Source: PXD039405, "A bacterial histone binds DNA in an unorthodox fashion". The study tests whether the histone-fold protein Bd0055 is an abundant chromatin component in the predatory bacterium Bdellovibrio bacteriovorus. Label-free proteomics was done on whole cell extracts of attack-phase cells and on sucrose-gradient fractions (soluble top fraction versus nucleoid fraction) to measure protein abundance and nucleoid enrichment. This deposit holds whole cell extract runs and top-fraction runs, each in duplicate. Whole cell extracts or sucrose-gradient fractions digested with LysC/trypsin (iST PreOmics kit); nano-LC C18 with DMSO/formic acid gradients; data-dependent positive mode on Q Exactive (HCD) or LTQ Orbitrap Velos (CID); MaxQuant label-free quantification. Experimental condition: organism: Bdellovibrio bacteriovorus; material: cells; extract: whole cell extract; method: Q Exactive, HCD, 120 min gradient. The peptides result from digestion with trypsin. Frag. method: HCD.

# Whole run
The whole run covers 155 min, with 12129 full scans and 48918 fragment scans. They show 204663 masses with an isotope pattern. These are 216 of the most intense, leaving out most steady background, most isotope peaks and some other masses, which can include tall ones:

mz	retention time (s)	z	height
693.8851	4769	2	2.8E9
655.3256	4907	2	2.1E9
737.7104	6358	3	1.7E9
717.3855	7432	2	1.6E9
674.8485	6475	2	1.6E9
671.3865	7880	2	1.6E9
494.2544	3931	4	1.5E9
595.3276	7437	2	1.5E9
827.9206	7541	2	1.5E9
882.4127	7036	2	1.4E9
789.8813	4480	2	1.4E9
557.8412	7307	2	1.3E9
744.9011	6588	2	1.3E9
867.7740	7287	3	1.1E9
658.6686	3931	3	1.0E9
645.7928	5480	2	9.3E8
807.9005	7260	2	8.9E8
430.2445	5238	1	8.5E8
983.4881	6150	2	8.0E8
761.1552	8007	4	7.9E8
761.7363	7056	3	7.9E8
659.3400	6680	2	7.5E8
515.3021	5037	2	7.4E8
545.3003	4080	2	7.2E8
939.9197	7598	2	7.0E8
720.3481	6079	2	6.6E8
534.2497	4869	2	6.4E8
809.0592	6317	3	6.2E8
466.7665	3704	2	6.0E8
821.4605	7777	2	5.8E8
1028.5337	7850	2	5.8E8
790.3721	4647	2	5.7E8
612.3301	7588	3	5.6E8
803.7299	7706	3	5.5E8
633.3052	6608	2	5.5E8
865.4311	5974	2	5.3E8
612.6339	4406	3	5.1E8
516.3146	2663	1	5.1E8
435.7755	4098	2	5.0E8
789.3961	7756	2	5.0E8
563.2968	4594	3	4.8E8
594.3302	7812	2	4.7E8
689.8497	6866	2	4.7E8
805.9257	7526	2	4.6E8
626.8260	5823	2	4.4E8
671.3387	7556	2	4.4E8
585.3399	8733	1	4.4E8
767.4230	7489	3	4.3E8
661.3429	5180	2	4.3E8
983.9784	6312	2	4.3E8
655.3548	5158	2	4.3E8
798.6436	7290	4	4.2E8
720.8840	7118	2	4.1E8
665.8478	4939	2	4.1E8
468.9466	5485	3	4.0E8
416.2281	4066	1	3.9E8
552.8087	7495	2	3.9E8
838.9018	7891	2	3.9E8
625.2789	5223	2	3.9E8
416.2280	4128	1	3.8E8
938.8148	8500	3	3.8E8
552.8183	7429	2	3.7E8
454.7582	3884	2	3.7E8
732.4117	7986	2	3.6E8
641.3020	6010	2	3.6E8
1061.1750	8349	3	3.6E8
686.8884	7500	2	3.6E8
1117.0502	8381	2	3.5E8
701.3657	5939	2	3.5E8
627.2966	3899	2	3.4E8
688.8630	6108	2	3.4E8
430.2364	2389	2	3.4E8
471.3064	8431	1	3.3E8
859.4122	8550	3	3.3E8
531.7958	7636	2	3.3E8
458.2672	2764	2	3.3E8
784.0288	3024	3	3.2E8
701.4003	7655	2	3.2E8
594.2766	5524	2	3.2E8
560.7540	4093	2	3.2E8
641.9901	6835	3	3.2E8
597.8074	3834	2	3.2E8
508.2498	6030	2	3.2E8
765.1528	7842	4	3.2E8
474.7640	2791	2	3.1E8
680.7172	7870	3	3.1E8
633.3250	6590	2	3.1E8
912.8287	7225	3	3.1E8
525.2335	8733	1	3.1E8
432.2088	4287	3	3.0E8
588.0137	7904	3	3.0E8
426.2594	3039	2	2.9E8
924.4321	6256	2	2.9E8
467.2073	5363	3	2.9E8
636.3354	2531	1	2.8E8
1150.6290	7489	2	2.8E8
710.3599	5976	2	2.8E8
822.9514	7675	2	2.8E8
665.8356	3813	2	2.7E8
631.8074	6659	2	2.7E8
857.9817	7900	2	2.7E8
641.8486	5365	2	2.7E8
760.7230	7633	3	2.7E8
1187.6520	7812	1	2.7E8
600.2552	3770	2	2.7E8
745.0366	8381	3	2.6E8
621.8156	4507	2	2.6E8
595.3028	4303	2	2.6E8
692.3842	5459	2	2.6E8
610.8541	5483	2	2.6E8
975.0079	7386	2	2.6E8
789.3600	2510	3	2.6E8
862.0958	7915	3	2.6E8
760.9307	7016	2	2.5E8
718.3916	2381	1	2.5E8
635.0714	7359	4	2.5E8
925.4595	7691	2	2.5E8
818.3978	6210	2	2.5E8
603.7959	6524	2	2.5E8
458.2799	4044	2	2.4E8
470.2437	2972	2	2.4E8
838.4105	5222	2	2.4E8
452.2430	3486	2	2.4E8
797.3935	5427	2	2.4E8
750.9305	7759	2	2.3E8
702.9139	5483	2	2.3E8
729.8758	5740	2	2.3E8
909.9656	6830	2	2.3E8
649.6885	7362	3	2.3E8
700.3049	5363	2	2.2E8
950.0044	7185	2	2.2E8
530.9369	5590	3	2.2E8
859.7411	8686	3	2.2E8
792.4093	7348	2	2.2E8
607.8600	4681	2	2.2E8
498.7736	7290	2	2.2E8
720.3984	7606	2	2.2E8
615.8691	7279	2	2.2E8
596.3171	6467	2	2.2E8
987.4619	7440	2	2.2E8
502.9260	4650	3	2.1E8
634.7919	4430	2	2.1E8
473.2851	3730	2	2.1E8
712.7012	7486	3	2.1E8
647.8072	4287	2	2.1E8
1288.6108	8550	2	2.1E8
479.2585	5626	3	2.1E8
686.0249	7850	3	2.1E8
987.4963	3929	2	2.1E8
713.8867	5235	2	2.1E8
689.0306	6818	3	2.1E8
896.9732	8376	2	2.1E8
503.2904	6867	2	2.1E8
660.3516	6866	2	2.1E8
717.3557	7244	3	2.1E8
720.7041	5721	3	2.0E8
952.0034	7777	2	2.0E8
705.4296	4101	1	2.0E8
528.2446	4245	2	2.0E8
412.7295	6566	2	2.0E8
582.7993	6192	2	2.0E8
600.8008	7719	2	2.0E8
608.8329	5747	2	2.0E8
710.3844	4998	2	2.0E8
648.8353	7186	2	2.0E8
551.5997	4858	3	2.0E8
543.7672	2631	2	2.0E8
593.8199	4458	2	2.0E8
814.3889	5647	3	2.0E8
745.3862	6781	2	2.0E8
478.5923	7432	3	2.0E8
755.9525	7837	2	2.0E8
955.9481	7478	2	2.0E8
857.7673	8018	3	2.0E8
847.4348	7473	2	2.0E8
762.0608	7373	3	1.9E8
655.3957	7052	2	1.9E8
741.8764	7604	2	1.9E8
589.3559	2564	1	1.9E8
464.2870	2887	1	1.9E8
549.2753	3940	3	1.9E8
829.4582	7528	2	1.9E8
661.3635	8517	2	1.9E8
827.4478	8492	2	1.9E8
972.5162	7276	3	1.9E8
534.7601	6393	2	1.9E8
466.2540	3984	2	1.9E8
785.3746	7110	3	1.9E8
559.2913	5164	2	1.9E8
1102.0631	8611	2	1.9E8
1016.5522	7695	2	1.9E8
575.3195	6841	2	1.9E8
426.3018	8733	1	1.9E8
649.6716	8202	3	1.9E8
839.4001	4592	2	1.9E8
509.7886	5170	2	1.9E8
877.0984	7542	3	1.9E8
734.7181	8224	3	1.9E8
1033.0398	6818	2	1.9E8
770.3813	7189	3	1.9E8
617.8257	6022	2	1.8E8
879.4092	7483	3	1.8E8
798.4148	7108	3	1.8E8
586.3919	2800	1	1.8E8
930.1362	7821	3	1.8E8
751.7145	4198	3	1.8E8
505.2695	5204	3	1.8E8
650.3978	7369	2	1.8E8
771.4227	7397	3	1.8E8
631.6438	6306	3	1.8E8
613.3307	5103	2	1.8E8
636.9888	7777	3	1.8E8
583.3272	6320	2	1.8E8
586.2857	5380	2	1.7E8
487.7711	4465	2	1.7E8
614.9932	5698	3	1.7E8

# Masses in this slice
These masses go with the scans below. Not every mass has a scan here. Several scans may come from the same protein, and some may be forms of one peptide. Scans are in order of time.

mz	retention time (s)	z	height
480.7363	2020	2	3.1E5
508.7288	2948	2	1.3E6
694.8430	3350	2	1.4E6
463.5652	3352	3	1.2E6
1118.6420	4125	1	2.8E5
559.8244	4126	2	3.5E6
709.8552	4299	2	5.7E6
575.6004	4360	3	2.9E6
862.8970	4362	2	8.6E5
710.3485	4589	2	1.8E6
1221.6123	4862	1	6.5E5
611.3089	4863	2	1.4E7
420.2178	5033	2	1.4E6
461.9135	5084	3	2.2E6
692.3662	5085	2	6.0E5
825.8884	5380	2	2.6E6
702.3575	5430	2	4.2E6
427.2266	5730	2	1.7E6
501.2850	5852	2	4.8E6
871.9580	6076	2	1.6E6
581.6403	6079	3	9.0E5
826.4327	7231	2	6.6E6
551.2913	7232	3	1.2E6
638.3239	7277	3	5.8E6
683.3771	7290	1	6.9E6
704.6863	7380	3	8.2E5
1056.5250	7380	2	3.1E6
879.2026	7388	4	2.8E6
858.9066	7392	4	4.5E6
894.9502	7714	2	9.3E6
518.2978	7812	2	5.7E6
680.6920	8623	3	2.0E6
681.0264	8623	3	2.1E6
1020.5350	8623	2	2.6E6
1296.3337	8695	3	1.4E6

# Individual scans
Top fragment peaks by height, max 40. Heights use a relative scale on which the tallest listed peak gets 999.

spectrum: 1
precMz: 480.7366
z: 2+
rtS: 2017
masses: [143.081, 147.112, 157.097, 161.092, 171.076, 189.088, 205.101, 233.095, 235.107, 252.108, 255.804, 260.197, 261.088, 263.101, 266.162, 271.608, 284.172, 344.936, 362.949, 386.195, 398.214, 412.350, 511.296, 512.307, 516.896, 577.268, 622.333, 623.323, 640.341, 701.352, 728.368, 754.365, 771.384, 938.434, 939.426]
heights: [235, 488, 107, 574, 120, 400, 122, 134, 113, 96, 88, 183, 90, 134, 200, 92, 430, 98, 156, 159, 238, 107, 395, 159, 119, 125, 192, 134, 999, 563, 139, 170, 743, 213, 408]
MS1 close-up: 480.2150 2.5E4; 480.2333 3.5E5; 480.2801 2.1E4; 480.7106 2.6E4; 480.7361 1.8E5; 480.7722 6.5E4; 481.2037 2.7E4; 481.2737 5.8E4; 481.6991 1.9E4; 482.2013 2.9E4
Explained peaks: 147.11 y1 | 284.17 y2 | 398.21 y3 | 511.30 y4 | 640.34 y5 | 771.38 y6 | 386.20 y6^2 | 189.09 b2 | 266.16 y2-18 | 622.33 y5-18 | 623.32 y5-17 | 754.37 y6-17 | 171.08 b2-18 | 161.09 a2 | 205.10 internal TM-28 | 233.10 internal TM | 252.11 internal NH
First choice: STMEINHK picked at isotope +1, confident, 99%
From: TerC family protein (Bd0237, Q6MR62)

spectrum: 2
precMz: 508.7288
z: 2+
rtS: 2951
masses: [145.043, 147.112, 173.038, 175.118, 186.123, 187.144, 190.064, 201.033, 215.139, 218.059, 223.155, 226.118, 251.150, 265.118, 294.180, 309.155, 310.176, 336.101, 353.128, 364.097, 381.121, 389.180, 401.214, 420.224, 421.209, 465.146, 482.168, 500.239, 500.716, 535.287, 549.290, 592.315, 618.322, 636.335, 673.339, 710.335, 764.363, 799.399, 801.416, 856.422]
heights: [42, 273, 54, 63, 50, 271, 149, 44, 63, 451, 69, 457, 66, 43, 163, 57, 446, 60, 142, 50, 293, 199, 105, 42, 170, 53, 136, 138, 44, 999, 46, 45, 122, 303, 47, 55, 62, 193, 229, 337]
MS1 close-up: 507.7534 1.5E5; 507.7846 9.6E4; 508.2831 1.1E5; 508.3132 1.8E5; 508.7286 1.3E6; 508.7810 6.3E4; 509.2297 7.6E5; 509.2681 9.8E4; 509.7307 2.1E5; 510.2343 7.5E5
Explained peaks: 147.11 y1 | 310.18 y2 | 535.29 y4 | 636.34 y5 | 799.40 y6 | 856.42 y7 | 218.06 b2 | 381.12 b3 | 482.17 b4 | 420.22 y3-18 | 421.21 y3-17 | 618.32 y5-18 | 190.06 a2 | 353.13 a3 | 226.12 internal PQ | 265.12 internal YT | 389.18 internal PQY
First choice: C(+57.02)GYTPQYK, confident, 99%
From: Glutathione peroxidase (bsaA, Q6MQE8)

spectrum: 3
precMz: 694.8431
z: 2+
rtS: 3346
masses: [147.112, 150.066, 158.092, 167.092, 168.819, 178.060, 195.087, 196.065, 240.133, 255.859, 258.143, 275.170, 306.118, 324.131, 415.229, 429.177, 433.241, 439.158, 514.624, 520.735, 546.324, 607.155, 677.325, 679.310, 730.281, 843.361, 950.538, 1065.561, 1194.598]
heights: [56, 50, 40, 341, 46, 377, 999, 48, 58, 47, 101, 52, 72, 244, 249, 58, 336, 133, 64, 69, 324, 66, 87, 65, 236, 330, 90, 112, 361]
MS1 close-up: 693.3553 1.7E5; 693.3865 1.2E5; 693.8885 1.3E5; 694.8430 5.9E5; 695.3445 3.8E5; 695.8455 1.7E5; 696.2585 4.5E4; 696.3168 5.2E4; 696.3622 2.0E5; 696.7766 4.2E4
Explained peaks: 147.11 y1 | 275.17 y2 | 433.24 y4 | 546.32 y5 | 950.54 y8 | 1065.56 y9 | 1194.60 y10 | 195.09 b2 | 324.13 b3 | 439.16 b4 | 730.28 b6 | 843.36 b7 | 258.14 y2-17 | 415.23 y4-18 | 306.12 b3-18 | 167.09 a2
First choice: GHEDYQIIGTQK, confident, 99%
From: UDP-N-acetylmuramoyl-L-alanyl-D-glutamate--2,6-diaminopimelate ligase (murE, Q6MIF4)

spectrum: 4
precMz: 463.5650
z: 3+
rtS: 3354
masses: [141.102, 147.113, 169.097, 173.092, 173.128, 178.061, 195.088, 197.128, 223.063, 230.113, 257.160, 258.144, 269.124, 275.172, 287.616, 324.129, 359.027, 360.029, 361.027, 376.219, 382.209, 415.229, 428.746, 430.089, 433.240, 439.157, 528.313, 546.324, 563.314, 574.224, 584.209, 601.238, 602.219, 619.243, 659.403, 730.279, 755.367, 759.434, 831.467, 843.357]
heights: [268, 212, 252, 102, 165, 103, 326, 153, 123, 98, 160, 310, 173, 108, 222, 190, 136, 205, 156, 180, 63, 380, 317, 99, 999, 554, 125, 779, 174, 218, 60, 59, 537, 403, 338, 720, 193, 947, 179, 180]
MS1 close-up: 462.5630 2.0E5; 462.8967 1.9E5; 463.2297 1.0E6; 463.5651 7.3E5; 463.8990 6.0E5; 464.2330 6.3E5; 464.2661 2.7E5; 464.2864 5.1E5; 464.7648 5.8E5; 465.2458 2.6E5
The same neutral mass as scan 3, at another charge and at about the same time. Shared peaks include scan 3's b3, b4, b6, b7, y1, y2, y4 and y5.
Explained peaks: 147.11 y1 | 275.17 y2 | 376.22 y3 | 433.24 y4 | 546.32 y5 | 659.40 y6 | 195.09 b2 | 324.13 b3 | 439.16 b4 | 602.22 b5 | 730.28 b6 | 843.36 b7 | 257.16 y2-18 | 258.14 y2-17 | 415.23 y4-18 | 528.31 y5-18 | 584.21 b5-18 | 574.22 a5 | 230.11 internal TQ
First choice: GHEDYQIIGTQK, confident, 99%
From: UDP-N-acetylmuramoyl-L-alanyl-D-glutamate--2,6-diaminopimelate ligase (murE, Q6MIF4)

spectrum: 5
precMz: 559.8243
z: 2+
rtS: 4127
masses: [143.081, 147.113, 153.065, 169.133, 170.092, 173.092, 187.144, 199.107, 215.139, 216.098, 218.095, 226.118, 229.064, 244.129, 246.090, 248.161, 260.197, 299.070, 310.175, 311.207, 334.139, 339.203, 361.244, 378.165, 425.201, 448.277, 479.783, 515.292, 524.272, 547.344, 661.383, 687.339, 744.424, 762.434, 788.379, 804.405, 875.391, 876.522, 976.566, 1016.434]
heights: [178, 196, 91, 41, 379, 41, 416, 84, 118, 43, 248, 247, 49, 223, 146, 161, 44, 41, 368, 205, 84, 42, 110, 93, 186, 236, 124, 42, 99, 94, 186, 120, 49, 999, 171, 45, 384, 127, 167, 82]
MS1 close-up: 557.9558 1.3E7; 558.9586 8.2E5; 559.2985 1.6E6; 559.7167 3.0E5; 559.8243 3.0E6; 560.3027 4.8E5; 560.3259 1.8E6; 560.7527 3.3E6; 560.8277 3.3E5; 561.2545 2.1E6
Explained peaks: 147.11 y1 | 248.16 y2 | 361.24 y3 | 448.28 y4 | 547.34 y5 | 661.38 y6 | 762.43 y7 | 976.57 y9 | 143.08 b2 | 244.13 b3 | 744.42 y7-18 | 479.78 y9-18^2 | 226.12 b3-18 | 339.20 b4-18 | 173.09 internal AT | 187.14 internal TI-28 | 215.14 internal TI | 216.10 internal TN
First choice: AATITNVSLTK, confident, 99%
From: Fibrinogen C-terminal domain-containing protein (Bd2581, Q6MK33)
Likely interfering peptide: NMSTYVDYK (2+), giving 246.09 b2 | 310.18 y2 | 425.20 y3 | 524.27 y4 | 687.34 y5 | 788.38 y6

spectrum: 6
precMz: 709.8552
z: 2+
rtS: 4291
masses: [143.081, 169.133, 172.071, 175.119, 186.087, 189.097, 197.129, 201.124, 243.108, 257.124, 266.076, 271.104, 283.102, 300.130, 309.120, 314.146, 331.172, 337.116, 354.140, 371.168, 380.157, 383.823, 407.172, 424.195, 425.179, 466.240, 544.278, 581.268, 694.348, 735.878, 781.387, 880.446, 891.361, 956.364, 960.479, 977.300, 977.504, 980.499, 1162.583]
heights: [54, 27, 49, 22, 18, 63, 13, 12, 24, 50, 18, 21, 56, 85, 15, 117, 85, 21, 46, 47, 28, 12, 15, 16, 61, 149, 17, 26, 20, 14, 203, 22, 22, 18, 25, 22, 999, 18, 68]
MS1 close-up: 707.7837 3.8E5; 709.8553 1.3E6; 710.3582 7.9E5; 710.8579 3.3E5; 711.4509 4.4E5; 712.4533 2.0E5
Explained peaks: 175.12 y1 | 466.24 y3 | 581.27 y4 | 694.35 y5 | 781.39 y6 | 880.45 y7 | 977.50 y8 | 1162.58 y10 | 143.08 b2 | 257.12 b3 | 314.15 b4 | 960.48 y8-17 | 544.28 y9-18^2 | 424.20 b5-18 | 425.18 b5-17 | 169.13 internal PV-28 | 172.07 internal NG | 186.09 internal AN | 197.13 internal PV | 201.12 internal SL | 243.11 internal ANG | 300.13 internal NGQ | 371.17 internal ANGQ
First choice: AANGQPVSLDQYR, confident, 99%
From: Glutathione peroxidase (bsaA, Q6MQE8)

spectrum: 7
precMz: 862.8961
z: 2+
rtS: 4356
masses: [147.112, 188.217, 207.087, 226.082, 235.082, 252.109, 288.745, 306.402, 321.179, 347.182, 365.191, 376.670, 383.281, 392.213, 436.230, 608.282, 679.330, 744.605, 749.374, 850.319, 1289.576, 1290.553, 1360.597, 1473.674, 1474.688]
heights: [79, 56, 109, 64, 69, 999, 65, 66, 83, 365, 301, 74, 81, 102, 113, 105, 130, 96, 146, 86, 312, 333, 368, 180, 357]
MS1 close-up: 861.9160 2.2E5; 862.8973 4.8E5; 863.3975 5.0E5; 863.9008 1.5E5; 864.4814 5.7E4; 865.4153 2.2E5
Explained peaks: 147.11 y1 | 321.18 y3 | 392.21 y4 | 608.28 y6 | 679.33 y7 | 1289.58 y13 | 1360.60 y14 | 1473.67 y15 | 252.11 b2 | 365.19 b3 | 436.23 b4 | 235.08 b2-17 | 347.18 b3-18
First choice: HNIAGGYFADATDASSK, confident, 99%
From: Fibrinogen C-terminal domain-containing protein (Bd2581, Q6MK33)

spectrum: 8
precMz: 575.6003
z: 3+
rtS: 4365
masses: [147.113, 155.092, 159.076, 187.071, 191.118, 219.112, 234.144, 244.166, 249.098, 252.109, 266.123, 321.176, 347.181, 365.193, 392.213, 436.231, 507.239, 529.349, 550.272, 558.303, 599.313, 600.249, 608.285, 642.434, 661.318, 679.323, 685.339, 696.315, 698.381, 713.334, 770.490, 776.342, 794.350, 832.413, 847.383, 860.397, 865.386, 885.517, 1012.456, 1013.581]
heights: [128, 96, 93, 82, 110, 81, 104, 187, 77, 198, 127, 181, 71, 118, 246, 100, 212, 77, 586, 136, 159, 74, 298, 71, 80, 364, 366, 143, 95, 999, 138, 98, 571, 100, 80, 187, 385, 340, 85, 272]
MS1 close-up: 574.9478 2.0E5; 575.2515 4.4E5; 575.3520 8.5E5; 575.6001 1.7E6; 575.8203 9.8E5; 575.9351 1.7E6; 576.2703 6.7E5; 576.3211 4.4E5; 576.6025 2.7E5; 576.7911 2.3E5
Same neutral mass as scan 7, in a different charge state and at about the same time. The peaks in common include scan 7's b2, b3, b4, y1, y3, y4, y6 and y7.
Explained peaks: 147.11 y1 | 234.14 y2 | 321.18 y3 | 392.21 y4 | 507.24 y5 | 608.29 y6 | 679.32 y7 | 794.35 y8 | 865.39 y9 | 1012.46 y10 | 252.11 b2 | 365.19 b3 | 436.23 b4 | 550.27 b6 | 713.33 b7 | 860.40 b8 | 661.32 y7-18 | 776.34 y8-18 | 847.38 y9-18 | 347.18 b3-18 | 696.32 b7-17 | 685.34 a7 | 832.41 a8 | 159.08 internal AS | 187.07 internal AD | 191.12 internal FA-28 | 219.11 internal FA
First choice: HNIAGGYFADATDASSK, confident, 99%
From: Fibrinogen C-terminal domain-containing protein (Bd2581, Q6MK33)

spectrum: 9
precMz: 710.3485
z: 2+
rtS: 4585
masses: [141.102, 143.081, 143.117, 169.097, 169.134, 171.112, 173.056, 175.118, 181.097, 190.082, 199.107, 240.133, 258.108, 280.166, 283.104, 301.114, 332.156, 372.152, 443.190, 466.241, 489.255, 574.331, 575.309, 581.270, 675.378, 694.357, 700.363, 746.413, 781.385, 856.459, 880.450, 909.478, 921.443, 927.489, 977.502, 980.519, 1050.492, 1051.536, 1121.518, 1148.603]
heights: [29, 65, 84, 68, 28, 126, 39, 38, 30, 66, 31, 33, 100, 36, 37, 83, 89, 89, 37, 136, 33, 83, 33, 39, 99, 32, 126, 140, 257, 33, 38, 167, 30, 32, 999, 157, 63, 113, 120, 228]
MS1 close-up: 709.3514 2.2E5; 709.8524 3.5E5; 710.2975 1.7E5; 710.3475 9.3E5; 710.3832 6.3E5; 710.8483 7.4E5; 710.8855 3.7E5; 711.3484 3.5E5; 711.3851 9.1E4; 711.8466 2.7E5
Relative to scan 6, this peptide measures about 0.99 Da heavier. Recurring here: scan 6's b2, y1, y3, y4, y5, y6, y7 and y8. Moved by the same mass: that scan's b3 to 258.11.
Explained peaks: 175.12 y1 | 466.24 y3 | 581.27 y4 | 694.36 y5 | 781.39 y6 | 880.45 y7 | 977.50 y8 | 489.26 y8^2 | 143.08 b2 | 258.11 b3 | 443.19 b5 | 173.06 internal N(+0.98)G | 301.11 internal N(+0.98)GQ | 372.15 internal AN(+0.98)GQ
First choice: AAN(+0.98)GQPVSLDQYR, confident, 99%
From: Glutathione peroxidase (bsaA, Q6MQE8)

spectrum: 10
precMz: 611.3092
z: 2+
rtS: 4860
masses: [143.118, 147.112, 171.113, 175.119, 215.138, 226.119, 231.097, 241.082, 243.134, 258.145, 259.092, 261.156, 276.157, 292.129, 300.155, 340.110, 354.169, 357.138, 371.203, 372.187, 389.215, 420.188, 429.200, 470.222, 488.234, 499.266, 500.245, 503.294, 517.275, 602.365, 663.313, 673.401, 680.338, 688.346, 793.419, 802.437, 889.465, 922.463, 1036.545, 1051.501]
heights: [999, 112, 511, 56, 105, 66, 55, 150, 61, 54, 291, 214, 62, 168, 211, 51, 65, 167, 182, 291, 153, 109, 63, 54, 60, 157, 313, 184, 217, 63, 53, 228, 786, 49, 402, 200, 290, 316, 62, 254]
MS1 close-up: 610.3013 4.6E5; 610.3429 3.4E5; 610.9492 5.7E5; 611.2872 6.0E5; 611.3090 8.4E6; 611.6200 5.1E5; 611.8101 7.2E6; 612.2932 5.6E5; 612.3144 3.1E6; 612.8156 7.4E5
Explained peaks: 147.11 y1 | 261.16 y2 | 389.22 y3 | 517.28 y4 | 680.34 y5 | 793.42 y6 | 922.46 y7 | 1051.50 y8 | 171.11 b2 | 300.16 b3 | 429.20 b4 | 371.20 y3-18 | 372.19 y3-17 | 499.27 y4-18 | 500.25 y4-17 | 663.31 y5-17 | 143.12 a2 | 215.14 internal LE-28 | 231.10 internal EE-28 | 241.08 internal EE-18 | 243.13 internal LE | 259.09 internal EE | 292.13 internal YQ | 420.19 internal YQQ
First choice: GLEELYQQNK, confident, 99%
From: Glutathione peroxidase (bsaA, Q6MQE8)

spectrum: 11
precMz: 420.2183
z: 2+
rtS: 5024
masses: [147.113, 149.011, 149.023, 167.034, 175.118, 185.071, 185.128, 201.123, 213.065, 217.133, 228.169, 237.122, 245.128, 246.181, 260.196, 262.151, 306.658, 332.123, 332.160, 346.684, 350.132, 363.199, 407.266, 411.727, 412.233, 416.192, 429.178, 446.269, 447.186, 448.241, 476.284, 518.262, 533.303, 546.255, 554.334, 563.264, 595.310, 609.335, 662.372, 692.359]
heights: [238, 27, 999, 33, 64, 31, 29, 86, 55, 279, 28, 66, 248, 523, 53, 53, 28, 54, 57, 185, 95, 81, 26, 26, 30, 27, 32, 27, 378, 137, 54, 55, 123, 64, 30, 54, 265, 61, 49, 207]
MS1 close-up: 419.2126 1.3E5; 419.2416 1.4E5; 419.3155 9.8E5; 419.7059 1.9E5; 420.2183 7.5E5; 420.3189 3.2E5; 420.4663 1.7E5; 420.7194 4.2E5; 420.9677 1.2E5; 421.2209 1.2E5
Explained peaks: 147.11 y1 | 246.18 y2 | 448.24 y4 | 595.31 y5 | 692.36 y6 | 346.68 y6^2 | 245.13 b2 | 228.17 y2-18 | 217.13 a2 | 332.12 internal FSD-18 | 332.16 internal PFS | 350.13 internal FSD | 447.19 internal PFSD | 546.26 internal PFSDV
First choice: FPFSDVK, confident, 99%
From: UDP-N-acetylmuramoyl-L-alanyl-D-glutamate--2,6-diaminopimelate ligase (murE, Q6MIF4)

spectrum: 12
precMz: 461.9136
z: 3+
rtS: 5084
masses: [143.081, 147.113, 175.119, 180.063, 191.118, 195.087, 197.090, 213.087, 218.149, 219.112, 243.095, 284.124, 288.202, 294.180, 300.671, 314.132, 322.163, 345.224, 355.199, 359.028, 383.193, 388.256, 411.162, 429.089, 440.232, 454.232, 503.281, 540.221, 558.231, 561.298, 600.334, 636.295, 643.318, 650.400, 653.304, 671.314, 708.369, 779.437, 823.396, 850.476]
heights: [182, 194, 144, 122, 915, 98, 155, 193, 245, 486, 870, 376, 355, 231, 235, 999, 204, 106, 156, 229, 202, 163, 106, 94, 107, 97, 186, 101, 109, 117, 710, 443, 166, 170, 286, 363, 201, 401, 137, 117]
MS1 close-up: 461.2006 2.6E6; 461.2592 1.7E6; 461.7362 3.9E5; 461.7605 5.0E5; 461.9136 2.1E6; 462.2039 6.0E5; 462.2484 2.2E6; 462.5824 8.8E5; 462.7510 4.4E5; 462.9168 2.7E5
Explained peaks: 147.11 y1 | 218.15 y2 | 388.26 y4 | 503.28 y5 | 600.33 y6 | 300.67 y6^2 | 671.31 b6 | 653.30 b6-18 | 643.32 a6 | 284.12 internal PDA | 383.19 internal PDAV | 411.16 internal DGHT | 454.23 internal PDAVA
First choice: LDGHTFIPDAVAK, confident, 99%
From: UDP-N-acetylmuramoyl-L-alanyl-D-glutamate--2,6-diaminopimelate ligase (murE, Q6MIF4)
Likely interfering peptide: VDFTDGIR (2+), giving 175.12 y1 | 288.20 y2 | 345.22 y3 | 561.30 y5 | 708.37 y6 | 823.40 y7

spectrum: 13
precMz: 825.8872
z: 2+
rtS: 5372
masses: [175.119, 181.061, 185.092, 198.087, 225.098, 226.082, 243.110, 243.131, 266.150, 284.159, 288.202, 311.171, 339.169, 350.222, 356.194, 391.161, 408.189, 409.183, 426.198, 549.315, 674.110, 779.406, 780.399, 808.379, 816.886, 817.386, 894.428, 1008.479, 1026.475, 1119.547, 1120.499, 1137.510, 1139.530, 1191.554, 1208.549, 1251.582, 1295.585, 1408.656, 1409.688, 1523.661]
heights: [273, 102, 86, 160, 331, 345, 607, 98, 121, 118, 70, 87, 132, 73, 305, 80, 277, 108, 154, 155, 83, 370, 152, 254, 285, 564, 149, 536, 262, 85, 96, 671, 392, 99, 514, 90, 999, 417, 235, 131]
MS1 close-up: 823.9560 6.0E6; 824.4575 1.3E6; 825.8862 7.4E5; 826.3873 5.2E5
Explained peaks: 175.12 y1 | 288.20 y2 | 549.32 y4 | 779.41 y6 | 894.43 y7 | 1008.48 y8 | 1137.51 y9 | 1208.55 y10 | 1295.59 y11 | 1408.66 y12 | 243.11 b2 | 356.19 b3 | 1120.50 y9-17 | 225.10 b2-18 | 226.08 b2-17 | 339.17 b3-17 | 426.20 b4-17 | 816.89 p-18^2 | 817.39 p-17^2 | 391.16 internal ENF
First choice: QNLSAENDTENFLR, confident, 99%
From: 2Fe-2S ferredoxin-type domain-containing protein (Bd0372, Q6MQT8)

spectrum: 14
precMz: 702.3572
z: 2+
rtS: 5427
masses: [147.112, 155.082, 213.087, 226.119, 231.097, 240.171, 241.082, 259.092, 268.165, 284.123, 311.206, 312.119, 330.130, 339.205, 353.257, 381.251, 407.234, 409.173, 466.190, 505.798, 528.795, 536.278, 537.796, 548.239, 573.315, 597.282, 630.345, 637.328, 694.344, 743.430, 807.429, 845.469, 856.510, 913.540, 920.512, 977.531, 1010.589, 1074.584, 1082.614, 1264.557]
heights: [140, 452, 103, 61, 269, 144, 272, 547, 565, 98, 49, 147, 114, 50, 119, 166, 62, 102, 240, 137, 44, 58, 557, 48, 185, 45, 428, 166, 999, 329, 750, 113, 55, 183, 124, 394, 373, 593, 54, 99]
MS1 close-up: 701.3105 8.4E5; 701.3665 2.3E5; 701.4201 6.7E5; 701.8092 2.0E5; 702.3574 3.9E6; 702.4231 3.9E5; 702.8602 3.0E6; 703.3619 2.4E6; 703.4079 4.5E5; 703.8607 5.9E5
Explained peaks: 147.11 y1 | 407.23 y3 | 536.28 y4 | 637.33 y5 | 694.34 y6 | 807.43 y7 | 920.51 y8 | 977.53 y9 | 1074.58 y10 | 537.80 y10^2 | 573.32 y11^2 | 259.09 b2 | 330.13 b3 | 597.28 b6 | 630.35 y6-64 | 743.43 y7-64 | 856.51 y8-64 | 913.54 y9-64 | 1010.59 y10-64 | 505.80 y10-64^2 | 528.80 y10-18^2 | 241.08 b2-18 | 312.12 b3-18 | 409.17 b4-18 | 466.19 b5-18 | 231.10 a2 | 155.08 internal PG | 226.12 internal APG | 268.17 internal PGL | 339.21 internal APGL | 381.25 internal PGLL
First choice: EEAPGLLGTEM(+15.99)IK, confident, 99%
From: Glutathione peroxidase (bsaA, Q6MQE8)

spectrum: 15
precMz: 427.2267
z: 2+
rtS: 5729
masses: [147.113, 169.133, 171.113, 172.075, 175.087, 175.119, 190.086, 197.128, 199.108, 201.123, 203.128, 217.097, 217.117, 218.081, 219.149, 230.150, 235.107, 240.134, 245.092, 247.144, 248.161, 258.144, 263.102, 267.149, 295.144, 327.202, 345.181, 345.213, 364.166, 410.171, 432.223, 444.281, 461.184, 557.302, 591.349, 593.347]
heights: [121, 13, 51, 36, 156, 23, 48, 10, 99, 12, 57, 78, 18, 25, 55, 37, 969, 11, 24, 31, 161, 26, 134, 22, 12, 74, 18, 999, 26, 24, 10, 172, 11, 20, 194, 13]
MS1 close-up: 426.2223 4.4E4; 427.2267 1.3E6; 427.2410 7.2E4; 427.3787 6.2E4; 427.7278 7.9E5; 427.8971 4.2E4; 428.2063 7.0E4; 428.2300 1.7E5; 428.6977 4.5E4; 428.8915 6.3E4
Explained peaks: 147.11 y1 | 248.16 y2 | 345.21 y3 | 444.28 y4 | 591.35 y5 | 263.10 b2 | 410.17 b3 | 230.15 y2-18 | 327.20 y3-18 | 245.09 b2-18 | 235.11 a2 | 169.13 internal VP-28 | 171.11 internal PT-28 | 197.13 internal VP | 199.11 internal PT | 219.15 internal FV-28 | 247.14 internal FV | 267.15 internal FF-28 | 295.14 internal FF
First choice: DFFVPTK, confident, 99%
From: Fibrinogen C-terminal domain-containing protein (Bd2581, Q6MK33)

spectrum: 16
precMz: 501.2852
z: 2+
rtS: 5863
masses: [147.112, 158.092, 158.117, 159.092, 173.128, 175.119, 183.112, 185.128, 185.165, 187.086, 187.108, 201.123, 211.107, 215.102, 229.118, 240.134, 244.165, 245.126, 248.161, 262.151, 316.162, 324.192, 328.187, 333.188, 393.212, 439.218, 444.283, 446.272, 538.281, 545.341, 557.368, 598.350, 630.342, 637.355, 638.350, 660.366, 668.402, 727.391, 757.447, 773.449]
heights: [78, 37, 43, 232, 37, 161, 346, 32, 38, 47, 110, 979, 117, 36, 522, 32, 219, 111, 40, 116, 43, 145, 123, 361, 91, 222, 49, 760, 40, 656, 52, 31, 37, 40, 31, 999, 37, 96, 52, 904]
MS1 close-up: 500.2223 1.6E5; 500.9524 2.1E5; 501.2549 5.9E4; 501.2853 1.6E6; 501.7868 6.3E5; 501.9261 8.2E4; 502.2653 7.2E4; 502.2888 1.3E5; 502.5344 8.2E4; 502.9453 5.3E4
Explained peaks: 175.12 y1 | 262.15 y2 | 333.19 y3 | 446.27 y4 | 545.34 y5 | 660.37 y6 | 773.45 y7 | 229.12 b2 | 158.09 y1-17 | 245.13 y2-17 | 316.16 y3-17 | 211.11 b2-18 | 324.19 b3-18 | 439.22 b4-18 | 538.28 b5-18 | 201.12 a2 | 185.13 internal LA | 187.11 internal DV-28 | 215.10 internal DV | 328.19 internal VLD
First choice: EVLDVLASR, confident, 99%
From: UDP-N-acetylmuramoyl-L-alanyl-D-glutamate--2,6-diaminopimelate ligase (murE, Q6MIF4)

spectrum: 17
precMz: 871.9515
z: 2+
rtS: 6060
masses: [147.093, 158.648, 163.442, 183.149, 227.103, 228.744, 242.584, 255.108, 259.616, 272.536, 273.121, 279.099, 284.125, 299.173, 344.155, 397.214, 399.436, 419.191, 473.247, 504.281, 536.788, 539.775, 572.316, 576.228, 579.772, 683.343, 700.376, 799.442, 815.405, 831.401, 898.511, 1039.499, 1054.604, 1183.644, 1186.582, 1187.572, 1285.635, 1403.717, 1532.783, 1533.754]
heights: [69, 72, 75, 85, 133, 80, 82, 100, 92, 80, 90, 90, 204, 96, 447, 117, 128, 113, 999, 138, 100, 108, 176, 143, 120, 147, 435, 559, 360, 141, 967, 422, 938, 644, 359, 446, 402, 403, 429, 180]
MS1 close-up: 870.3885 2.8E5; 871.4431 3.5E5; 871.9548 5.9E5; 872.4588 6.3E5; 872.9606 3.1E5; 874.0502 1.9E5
Explained peaks: 473.25 y4 | 572.32 y5 | 700.38 y6 | 799.44 y7 | 898.51 y8 | 1054.60 y10 | 1183.64 y11 | 1403.72 y13 | 1532.78 y14 | 397.21 b4 | 683.34 y6-17 | 183.15 a2 | 227.10 internal PE | 284.13 internal PEG | 576.23 internal PEGYE
First choice: IPEGYEGVVVQVPNSR, probable, 90%
From: UDP-N-acetylmuramoyl-L-alanyl-D-glutamate--2,6-diaminopimelate ligase (murE, Q6MIF4)

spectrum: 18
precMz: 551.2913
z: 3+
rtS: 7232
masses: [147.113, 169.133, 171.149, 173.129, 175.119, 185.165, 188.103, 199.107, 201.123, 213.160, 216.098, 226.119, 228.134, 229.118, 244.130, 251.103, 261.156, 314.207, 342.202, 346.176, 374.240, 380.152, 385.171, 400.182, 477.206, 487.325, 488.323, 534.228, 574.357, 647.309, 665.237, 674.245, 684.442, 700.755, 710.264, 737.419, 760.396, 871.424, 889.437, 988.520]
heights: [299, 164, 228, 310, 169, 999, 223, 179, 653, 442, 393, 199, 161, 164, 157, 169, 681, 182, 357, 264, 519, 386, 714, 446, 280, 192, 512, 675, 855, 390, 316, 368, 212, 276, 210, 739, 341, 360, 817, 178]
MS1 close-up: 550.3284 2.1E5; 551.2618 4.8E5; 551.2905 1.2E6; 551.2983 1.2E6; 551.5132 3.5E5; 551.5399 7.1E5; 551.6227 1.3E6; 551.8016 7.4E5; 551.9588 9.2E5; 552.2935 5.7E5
Explained peaks: 147.11 y1 | 261.16 y2 | 374.24 y3 | 487.33 y4 | 574.36 y5 | 737.42 y6 | 216.10 b2 | 244.13 y2-17 | 400.18 b4-18 | 188.10 a2 | 314.21 internal SIL | 385.17 internal PTAD
First choice: NTTTPTADLYSILNK, confident, 99%
From: Fibrinogen C-terminal domain-containing protein (Bd2581, Q6MK33)

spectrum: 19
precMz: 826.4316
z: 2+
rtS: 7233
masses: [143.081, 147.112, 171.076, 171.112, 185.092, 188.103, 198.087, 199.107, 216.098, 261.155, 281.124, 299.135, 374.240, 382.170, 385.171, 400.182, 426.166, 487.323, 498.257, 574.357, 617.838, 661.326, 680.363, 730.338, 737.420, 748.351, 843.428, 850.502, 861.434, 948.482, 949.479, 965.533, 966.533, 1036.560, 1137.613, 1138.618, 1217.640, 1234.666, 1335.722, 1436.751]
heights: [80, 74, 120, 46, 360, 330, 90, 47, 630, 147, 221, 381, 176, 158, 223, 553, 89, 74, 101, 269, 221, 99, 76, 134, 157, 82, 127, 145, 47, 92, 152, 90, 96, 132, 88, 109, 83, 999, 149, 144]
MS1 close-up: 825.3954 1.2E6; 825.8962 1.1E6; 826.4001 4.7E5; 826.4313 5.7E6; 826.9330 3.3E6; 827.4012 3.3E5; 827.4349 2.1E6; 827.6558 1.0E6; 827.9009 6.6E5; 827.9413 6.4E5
Same neutral mass as scan 18, at another charge and at about the same time. Recurring here: that scan's b2, y1, y2, y3, y4, y5 and y6.
Explained peaks: 147.11 y1 | 261.16 y2 | 374.24 y3 | 487.32 y4 | 574.36 y5 | 737.42 y6 | 850.50 y7 | 965.53 y8 | 1036.56 y9 | 1137.61 y10 | 1234.67 y11 | 617.84 y11^2 | 1335.72 y12 | 1436.75 y13 | 216.10 b2 | 1217.64 y11-17 | 198.09 b2-18 | 299.14 b3-18 | 400.18 b4-18 | 188.10 a2 | 171.11 internal TP-28 | 199.11 internal TP | 385.17 internal PTAD | 498.26 internal PTADL | 966.53 y8 M+1 | 1138.62 y10 M+1
First choice: NTTTPTADLYSILNK, confident, 99%
From: Fibrinogen C-terminal domain-containing protein (Bd2581, Q6MK33)

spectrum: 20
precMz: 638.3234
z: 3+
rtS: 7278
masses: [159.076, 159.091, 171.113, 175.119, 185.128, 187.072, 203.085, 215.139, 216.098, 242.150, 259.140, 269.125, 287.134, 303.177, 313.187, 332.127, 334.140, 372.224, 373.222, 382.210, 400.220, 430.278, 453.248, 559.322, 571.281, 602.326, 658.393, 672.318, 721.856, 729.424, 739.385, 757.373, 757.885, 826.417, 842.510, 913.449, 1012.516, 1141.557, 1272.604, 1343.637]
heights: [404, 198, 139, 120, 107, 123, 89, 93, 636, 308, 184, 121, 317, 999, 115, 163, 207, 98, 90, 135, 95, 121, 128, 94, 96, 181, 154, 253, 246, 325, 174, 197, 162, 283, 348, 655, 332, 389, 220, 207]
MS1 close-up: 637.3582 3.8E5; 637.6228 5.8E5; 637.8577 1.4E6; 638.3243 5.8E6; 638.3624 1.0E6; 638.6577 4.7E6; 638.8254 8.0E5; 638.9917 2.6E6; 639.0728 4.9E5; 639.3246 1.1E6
Explained peaks: 175.12 y1 | 303.18 y2 | 602.33 y5 | 739.39 y6 | 826.42 y7 | 913.45 y8 | 1012.52 y9 | 1141.56 y10 | 571.28 y10^2 | 1272.60 y11 | 1343.64 y12 | 672.32 y12^2 | 721.86 y13^2 | 757.37 y14^2 | 159.08 b2 | 216.10 b3 | 287.13 b4 | 400.22 b5 | 269.13 b4-18 | 382.21 b5-18 | 453.25 b6-18 | 259.14 a4 | 372.22 a5 | 171.11 internal AV | 185.13 internal AL | 203.09 internal AM | 242.15 internal GAL | 313.19 internal AGAL | 332.13 internal AME
First choice: SAGALAVAMEVSSHALDQR, confident, 99%
From: UDP-N-acetylmuramoyl-L-alanyl-D-glutamate--2,6-diaminopimelate ligase (murE, Q6MIF4)

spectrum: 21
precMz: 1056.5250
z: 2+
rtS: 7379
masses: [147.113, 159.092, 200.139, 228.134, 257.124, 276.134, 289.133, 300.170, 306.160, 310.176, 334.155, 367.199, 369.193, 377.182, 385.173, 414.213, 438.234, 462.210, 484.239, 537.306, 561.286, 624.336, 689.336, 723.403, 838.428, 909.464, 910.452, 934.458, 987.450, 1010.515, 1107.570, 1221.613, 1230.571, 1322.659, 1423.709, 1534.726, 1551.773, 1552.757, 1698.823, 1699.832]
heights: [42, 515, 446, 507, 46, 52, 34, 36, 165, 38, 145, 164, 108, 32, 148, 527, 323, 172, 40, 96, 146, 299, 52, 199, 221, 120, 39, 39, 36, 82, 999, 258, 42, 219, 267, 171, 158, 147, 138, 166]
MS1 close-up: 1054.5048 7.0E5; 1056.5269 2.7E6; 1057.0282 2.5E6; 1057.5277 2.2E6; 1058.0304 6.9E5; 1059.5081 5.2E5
Explained peaks: 147.11 y1 | 310.18 y2 | 367.20 y3 | 438.23 y4 | 537.31 y5 | 624.34 y6 | 723.40 y7 | 838.43 y8 | 909.46 y9 | 1010.52 y10 | 1107.57 y11 | 1221.61 y12 | 1322.66 y13 | 1423.71 y14 | 1551.77 y15 | 1698.82 y16 | 228.13 b2 | 414.21 b3 | 561.29 b4 | 689.34 b5 | 1534.73 y15-17 | 934.46 y17-17^2 | 200.14 a2 | 276.13 internal FQ | 300.17 internal IW | 306.16 internal WF-28 | 334.16 internal WF | 377.18 internal FQT | 385.17 internal PTAD | 462.21 internal WFQ | 484.24 internal PTADV | 159.09 imm W | 1699.83 y16 M+1
First choice: NIWFQTTNPTADVSVAGYK, confident, 99%
From: Fibrinogen C-terminal domain-containing protein (Bd2581, Q6MK33)

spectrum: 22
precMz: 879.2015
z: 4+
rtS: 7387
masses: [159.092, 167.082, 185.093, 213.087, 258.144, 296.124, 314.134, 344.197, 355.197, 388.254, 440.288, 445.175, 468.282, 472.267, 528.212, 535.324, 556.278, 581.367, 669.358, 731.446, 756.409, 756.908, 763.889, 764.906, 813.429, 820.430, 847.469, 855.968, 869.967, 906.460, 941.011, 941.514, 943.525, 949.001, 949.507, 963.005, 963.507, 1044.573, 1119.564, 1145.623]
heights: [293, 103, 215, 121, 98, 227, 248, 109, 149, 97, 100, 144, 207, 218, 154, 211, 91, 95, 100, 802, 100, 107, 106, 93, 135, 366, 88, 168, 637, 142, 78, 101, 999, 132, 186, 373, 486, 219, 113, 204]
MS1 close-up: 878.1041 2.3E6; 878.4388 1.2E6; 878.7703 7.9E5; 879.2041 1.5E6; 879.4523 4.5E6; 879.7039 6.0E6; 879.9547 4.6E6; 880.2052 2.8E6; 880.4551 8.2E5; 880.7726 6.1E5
Explained peaks: 388.25 y3 | 535.32 y4 | 731.45 y6 | 943.53 y8 | 472.27 y8^2 | 1044.57 y9 | 1145.62 y10 | 468.28 b5 | 581.37 b6 | 756.41 b15^2 | 820.43 b16^2 | 869.97 b17^2 | 963.01 b18^2 | 1119.56 b21^2 | 258.14 y2-17 | 440.29 a5 | 167.08 internal PS-18 | 185.09 internal PS | 213.09 internal PD | 296.12 internal PSE-18 | 314.13 internal PSE | 344.20 internal PVF | 355.20 internal PTGV | 445.18 internal PSEM | 556.28 internal PDPVF | 669.36 internal PDPVFL | 159.09 imm W | 756.91 b15^2 M+1 | 963.51 b18^2 M+1
First choice: IPTGVIGTVNHHLGDQVWPSEMTTPDPVFLQK, probable, 90%
From: UDP-N-acetylmuramoyl-L-alanyl-D-glutamate--2,6-diaminopimelate ligase (murE, Q6MIF4)

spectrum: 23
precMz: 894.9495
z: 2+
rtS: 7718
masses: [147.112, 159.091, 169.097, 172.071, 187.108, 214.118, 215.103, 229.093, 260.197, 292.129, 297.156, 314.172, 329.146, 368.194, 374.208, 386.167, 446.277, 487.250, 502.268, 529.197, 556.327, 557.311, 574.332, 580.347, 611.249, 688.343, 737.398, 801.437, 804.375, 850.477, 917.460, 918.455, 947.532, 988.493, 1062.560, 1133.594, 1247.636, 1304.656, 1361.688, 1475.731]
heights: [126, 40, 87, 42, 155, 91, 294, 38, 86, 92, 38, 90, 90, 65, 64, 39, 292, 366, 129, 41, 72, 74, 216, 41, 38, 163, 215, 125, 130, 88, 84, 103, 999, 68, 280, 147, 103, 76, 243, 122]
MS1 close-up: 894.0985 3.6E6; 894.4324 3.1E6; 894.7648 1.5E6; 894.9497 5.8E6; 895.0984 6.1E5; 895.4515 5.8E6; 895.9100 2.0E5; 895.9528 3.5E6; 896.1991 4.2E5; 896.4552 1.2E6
Explained peaks: 147.11 y1 | 260.20 y2 | 446.28 y3 | 574.33 y4 | 737.40 y5 | 850.48 y6 | 947.53 y7 | 1062.56 y8 | 1133.59 y9 | 1247.64 y10 | 1304.66 y11 | 1361.69 y12 | 1475.73 y13 | 215.10 b2 | 314.17 b3 | 556.33 y4-18 | 557.31 y4-17 | 187.11 a2 | 172.07 internal NG | 214.12 internal VN | 229.09 internal NGG | 292.13 internal YQ | 329.15 internal DVN | 374.21 internal PLY | 386.17 internal DVNG | 502.27 internal PLYQ | 688.34 internal PLYQW | 159.09 imm W
First choice: VDVNGGNADPLYQWLK, confident, 99%
From: Glutathione peroxidase (bsaA, Q6MQE8)
Likely interfering peptide: GPAAALVQAAYYDDVDAALTTDPNEK (3+), giving 297.16 b4 | 368.19 b5 | 487.25 y4 | 580.35 b7 | 804.38 y7 | 917.46 y8 | 988.49 y9

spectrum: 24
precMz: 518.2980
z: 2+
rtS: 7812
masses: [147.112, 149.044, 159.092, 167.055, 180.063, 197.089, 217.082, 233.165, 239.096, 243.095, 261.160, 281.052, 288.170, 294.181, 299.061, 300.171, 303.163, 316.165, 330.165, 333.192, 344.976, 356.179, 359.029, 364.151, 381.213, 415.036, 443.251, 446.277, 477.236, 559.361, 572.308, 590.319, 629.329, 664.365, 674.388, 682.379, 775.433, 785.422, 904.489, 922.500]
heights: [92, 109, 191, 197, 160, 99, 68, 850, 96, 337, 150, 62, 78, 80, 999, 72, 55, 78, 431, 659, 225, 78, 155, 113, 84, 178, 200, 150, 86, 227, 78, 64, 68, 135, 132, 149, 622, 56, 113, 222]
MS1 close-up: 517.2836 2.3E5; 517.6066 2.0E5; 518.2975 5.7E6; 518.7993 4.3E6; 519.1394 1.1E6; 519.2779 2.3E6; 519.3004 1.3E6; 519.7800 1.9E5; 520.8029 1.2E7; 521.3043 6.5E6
Explained peaks: 147.11 y1 | 333.19 y2 | 446.28 y3 | 559.36 y4 | 674.39 y5 | 775.43 y6 | 922.50 y7 | 261.16 b2 | 477.24 b4 | 590.32 b5 | 316.17 y2-17 | 904.49 y7-18 | 572.31 b5-18 | 233.17 a2 | 217.08 internal TD | 300.17 internal LW | 330.17 internal TDL | 364.15 internal FTD | 443.25 internal TDLL | 159.09 imm W
First choice: LFTDLLWK, confident, 99%
From: UDP-N-acetylmuramoyl-L-alanyl-D-glutamate--2,6-diaminopimelate ligase (murE, Q6MIF4)

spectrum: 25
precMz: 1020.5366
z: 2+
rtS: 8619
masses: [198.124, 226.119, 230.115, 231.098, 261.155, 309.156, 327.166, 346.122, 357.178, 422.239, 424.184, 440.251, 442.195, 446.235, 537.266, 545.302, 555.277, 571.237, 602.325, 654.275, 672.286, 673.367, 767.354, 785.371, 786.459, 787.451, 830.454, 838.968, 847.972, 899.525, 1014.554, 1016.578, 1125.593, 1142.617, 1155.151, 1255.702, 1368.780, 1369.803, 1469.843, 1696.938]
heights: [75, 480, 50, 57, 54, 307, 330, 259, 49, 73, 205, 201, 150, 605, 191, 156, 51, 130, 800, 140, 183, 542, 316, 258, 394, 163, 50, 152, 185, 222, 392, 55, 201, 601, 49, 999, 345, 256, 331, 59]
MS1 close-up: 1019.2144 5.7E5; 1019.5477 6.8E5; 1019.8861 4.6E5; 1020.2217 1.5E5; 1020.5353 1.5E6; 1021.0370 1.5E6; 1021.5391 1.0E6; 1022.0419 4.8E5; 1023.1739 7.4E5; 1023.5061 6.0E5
Explained peaks: 261.16 y2 | 446.24 y5 | 545.30 y6 | 602.33 y7 | 673.37 y8 | 786.46 y9 | 899.53 y10 | 1014.55 y11 | 1142.62 y12 | 1255.70 y13 | 1368.78 y14 | 1469.84 y15 | 847.97 y17^2 | 231.10 b2 | 346.12 b3 | 571.24 b5 | 672.29 b6 | 785.37 b7 | 1125.59 y12-17 | 838.97 y17-18^2 | 654.28 b6-18 | 767.35 b7-18 | 198.12 internal PQ-28 | 226.12 internal PQ | 230.12 internal QT | 309.16 internal PQT-18 | 327.17 internal PQT | 357.18 internal IQD | 440.25 internal PQTI | 442.20 internal DPQT
First choice: TEDPQTIIQDILAGVGGANK, confident, 99%
From: UDP-N-acetylmuramoyl-L-alanyl-D-glutamate--2,6-diaminopimelate ligase (murE, Q6MIF4)

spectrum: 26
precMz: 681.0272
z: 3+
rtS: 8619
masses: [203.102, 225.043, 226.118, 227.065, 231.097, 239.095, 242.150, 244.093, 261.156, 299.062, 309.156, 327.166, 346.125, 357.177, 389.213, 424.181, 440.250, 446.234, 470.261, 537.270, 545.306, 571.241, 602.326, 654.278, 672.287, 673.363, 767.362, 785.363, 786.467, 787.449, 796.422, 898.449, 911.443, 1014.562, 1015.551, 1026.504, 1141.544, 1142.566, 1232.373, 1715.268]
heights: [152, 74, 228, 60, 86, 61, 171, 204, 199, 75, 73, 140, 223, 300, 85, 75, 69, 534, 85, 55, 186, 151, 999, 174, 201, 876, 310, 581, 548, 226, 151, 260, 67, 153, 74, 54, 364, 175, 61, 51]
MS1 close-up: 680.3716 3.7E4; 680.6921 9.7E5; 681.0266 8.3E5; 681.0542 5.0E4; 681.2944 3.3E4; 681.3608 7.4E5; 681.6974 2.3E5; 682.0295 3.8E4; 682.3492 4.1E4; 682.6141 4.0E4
Explained peaks: 261.16 y2 | 389.21 y4 | 446.23 y5 | 545.31 y6 | 602.33 y7 | 673.36 y8 | 1014.56 y11 | 231.10 b2 | 346.13 b3 | 571.24 b5 | 672.29 b6 | 785.36 b7 | 898.45 b8 | 1026.50 b9 | 1141.54 b10 | 654.28 b6-18 | 767.36 b7-18 | 203.10 a2 | 226.12 internal PQ | 242.15 internal IQ | 244.09 internal QD | 309.16 internal PQT-18 | 327.17 internal PQT | 357.18 internal IQD | 440.25 internal PQTI | 470.26 internal IIQD
First choice: TEDPQTIIQDILAGVGGANK picked at isotope +1, confident, 99%
From: UDP-N-acetylmuramoyl-L-alanyl-D-glutamate--2,6-diaminopimelate ligase (murE, Q6MIF4)

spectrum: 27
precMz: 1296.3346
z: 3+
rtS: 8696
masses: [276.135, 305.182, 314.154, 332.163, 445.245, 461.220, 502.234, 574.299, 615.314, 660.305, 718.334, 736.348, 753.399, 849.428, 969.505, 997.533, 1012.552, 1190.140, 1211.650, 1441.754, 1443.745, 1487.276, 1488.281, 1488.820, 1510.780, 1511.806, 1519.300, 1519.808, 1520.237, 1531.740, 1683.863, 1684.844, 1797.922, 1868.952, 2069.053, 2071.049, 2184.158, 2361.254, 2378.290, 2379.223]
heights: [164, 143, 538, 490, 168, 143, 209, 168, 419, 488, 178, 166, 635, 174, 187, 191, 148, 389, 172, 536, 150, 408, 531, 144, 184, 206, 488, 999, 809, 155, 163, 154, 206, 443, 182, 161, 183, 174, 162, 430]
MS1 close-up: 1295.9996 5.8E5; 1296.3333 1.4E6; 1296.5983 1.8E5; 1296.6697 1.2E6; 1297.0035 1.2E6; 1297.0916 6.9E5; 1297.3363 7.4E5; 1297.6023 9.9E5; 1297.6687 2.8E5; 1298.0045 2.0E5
Explained peaks: nothing assigned
First choice: none found

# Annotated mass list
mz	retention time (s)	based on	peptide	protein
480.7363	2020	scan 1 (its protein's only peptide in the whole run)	STMEINHK picked at isotope +1	TerC family protein (Q6MR62) (rests on one peptide)
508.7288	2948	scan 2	C(+57.02)GYTPQYK	bsaA
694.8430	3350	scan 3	GHEDYQIIGTQK	murE
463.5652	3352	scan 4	GHEDYQIIGTQK	murE
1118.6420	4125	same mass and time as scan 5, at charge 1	AATITNVSLTK	Fibrinogen C-terminal domain-containing protein (Q6MK33)
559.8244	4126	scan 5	AATITNVSLTK	Fibrinogen C-terminal domain-containing protein (Q6MK33)
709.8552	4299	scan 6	AANGQPVSLDQYR	bsaA
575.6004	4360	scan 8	HNIAGGYFADATDASSK	Fibrinogen C-terminal domain-containing protein (Q6MK33)
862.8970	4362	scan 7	HNIAGGYFADATDASSK	Fibrinogen C-terminal domain-containing protein (Q6MK33)
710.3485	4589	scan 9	AAN(+0.98)GQPVSLDQYR	bsaA
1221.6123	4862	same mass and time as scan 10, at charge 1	GLEELYQQNK	bsaA
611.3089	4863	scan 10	GLEELYQQNK	bsaA
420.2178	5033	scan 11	FPFSDVK	murE
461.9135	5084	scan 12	LDGHTFIPDAVAK	murE
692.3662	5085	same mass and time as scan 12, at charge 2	LDGHTFIPDAVAK	murE
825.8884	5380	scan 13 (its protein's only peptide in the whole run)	QNLSAENDTENFLR	2Fe-2S ferredoxin-type domain-containing protein (Q6MQT8) (rests on one peptide)
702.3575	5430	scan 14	EEAPGLLGTEM(+15.99)IK	bsaA
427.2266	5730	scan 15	DFFVPTK	Fibrinogen C-terminal domain-containing protein (Q6MK33)
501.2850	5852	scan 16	EVLDVLASR	murE
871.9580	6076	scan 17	IPEGYEGVVVQVPNSR	murE
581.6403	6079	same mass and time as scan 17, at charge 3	IPEGYEGVVVQVPNSR	murE
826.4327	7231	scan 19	NTTTPTADLYSILNK	Fibrinogen C-terminal domain-containing protein (Q6MK33)
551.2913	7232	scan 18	NTTTPTADLYSILNK	Fibrinogen C-terminal domain-containing protein (Q6MK33)
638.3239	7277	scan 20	SAGALAVAMEVSSHALDQR	murE
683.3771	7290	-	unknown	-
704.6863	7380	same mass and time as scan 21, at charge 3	NIWFQTTNPTADVSVAGYK	Fibrinogen C-terminal domain-containing protein (Q6MK33)
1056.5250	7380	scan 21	NIWFQTTNPTADVSVAGYK	Fibrinogen C-terminal domain-containing protein (Q6MK33)
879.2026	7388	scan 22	IPTGVIGTVNHHLGDQVWPSEMTTPDPVFLQK	murE
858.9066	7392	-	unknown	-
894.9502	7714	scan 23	VDVNGGNADPLYQWLK	bsaA
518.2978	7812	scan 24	LFTDLLWK	murE
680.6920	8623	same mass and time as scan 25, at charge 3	TEDPQTIIQDILAGVGGANK	murE
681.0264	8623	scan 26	TEDPQTIIQDILAGVGGANK picked at isotope +1	murE
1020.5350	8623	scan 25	TEDPQTIIQDILAGVGGANK	murE
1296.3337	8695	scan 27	unknown	-

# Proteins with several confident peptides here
- Scans 2, 6, 9, 10, 14 and 23: 5 peptides of Glutathione peroxidase (bsaA, Q6MQE8). These scans cover residues 37-49, 62-79 and 122-150 of its 186 residues.
- Scans 3, 4, 11, 12, 16, 17, 20, 22, 24, 25 and 26: 9 peptides of UDP-N-acetylmuramoyl-L-alanyl-D-glutamate--2,6-diaminopimelate ligase (murE, Q6MIF4). These scans cover residues 47-59, 72-96, 132-163, 170-188, 224-231, 418-437 and 469-487 of its 496 residues.
- Scans 5, 7, 8, 15, 18, 19 and 21: 5 peptides of Fibrinogen C-terminal domain-containing protein (Bd2581, Q6MK33). These scans cover residues 54-60, 70-80, 128-159 and 183-201 of its 475 residues.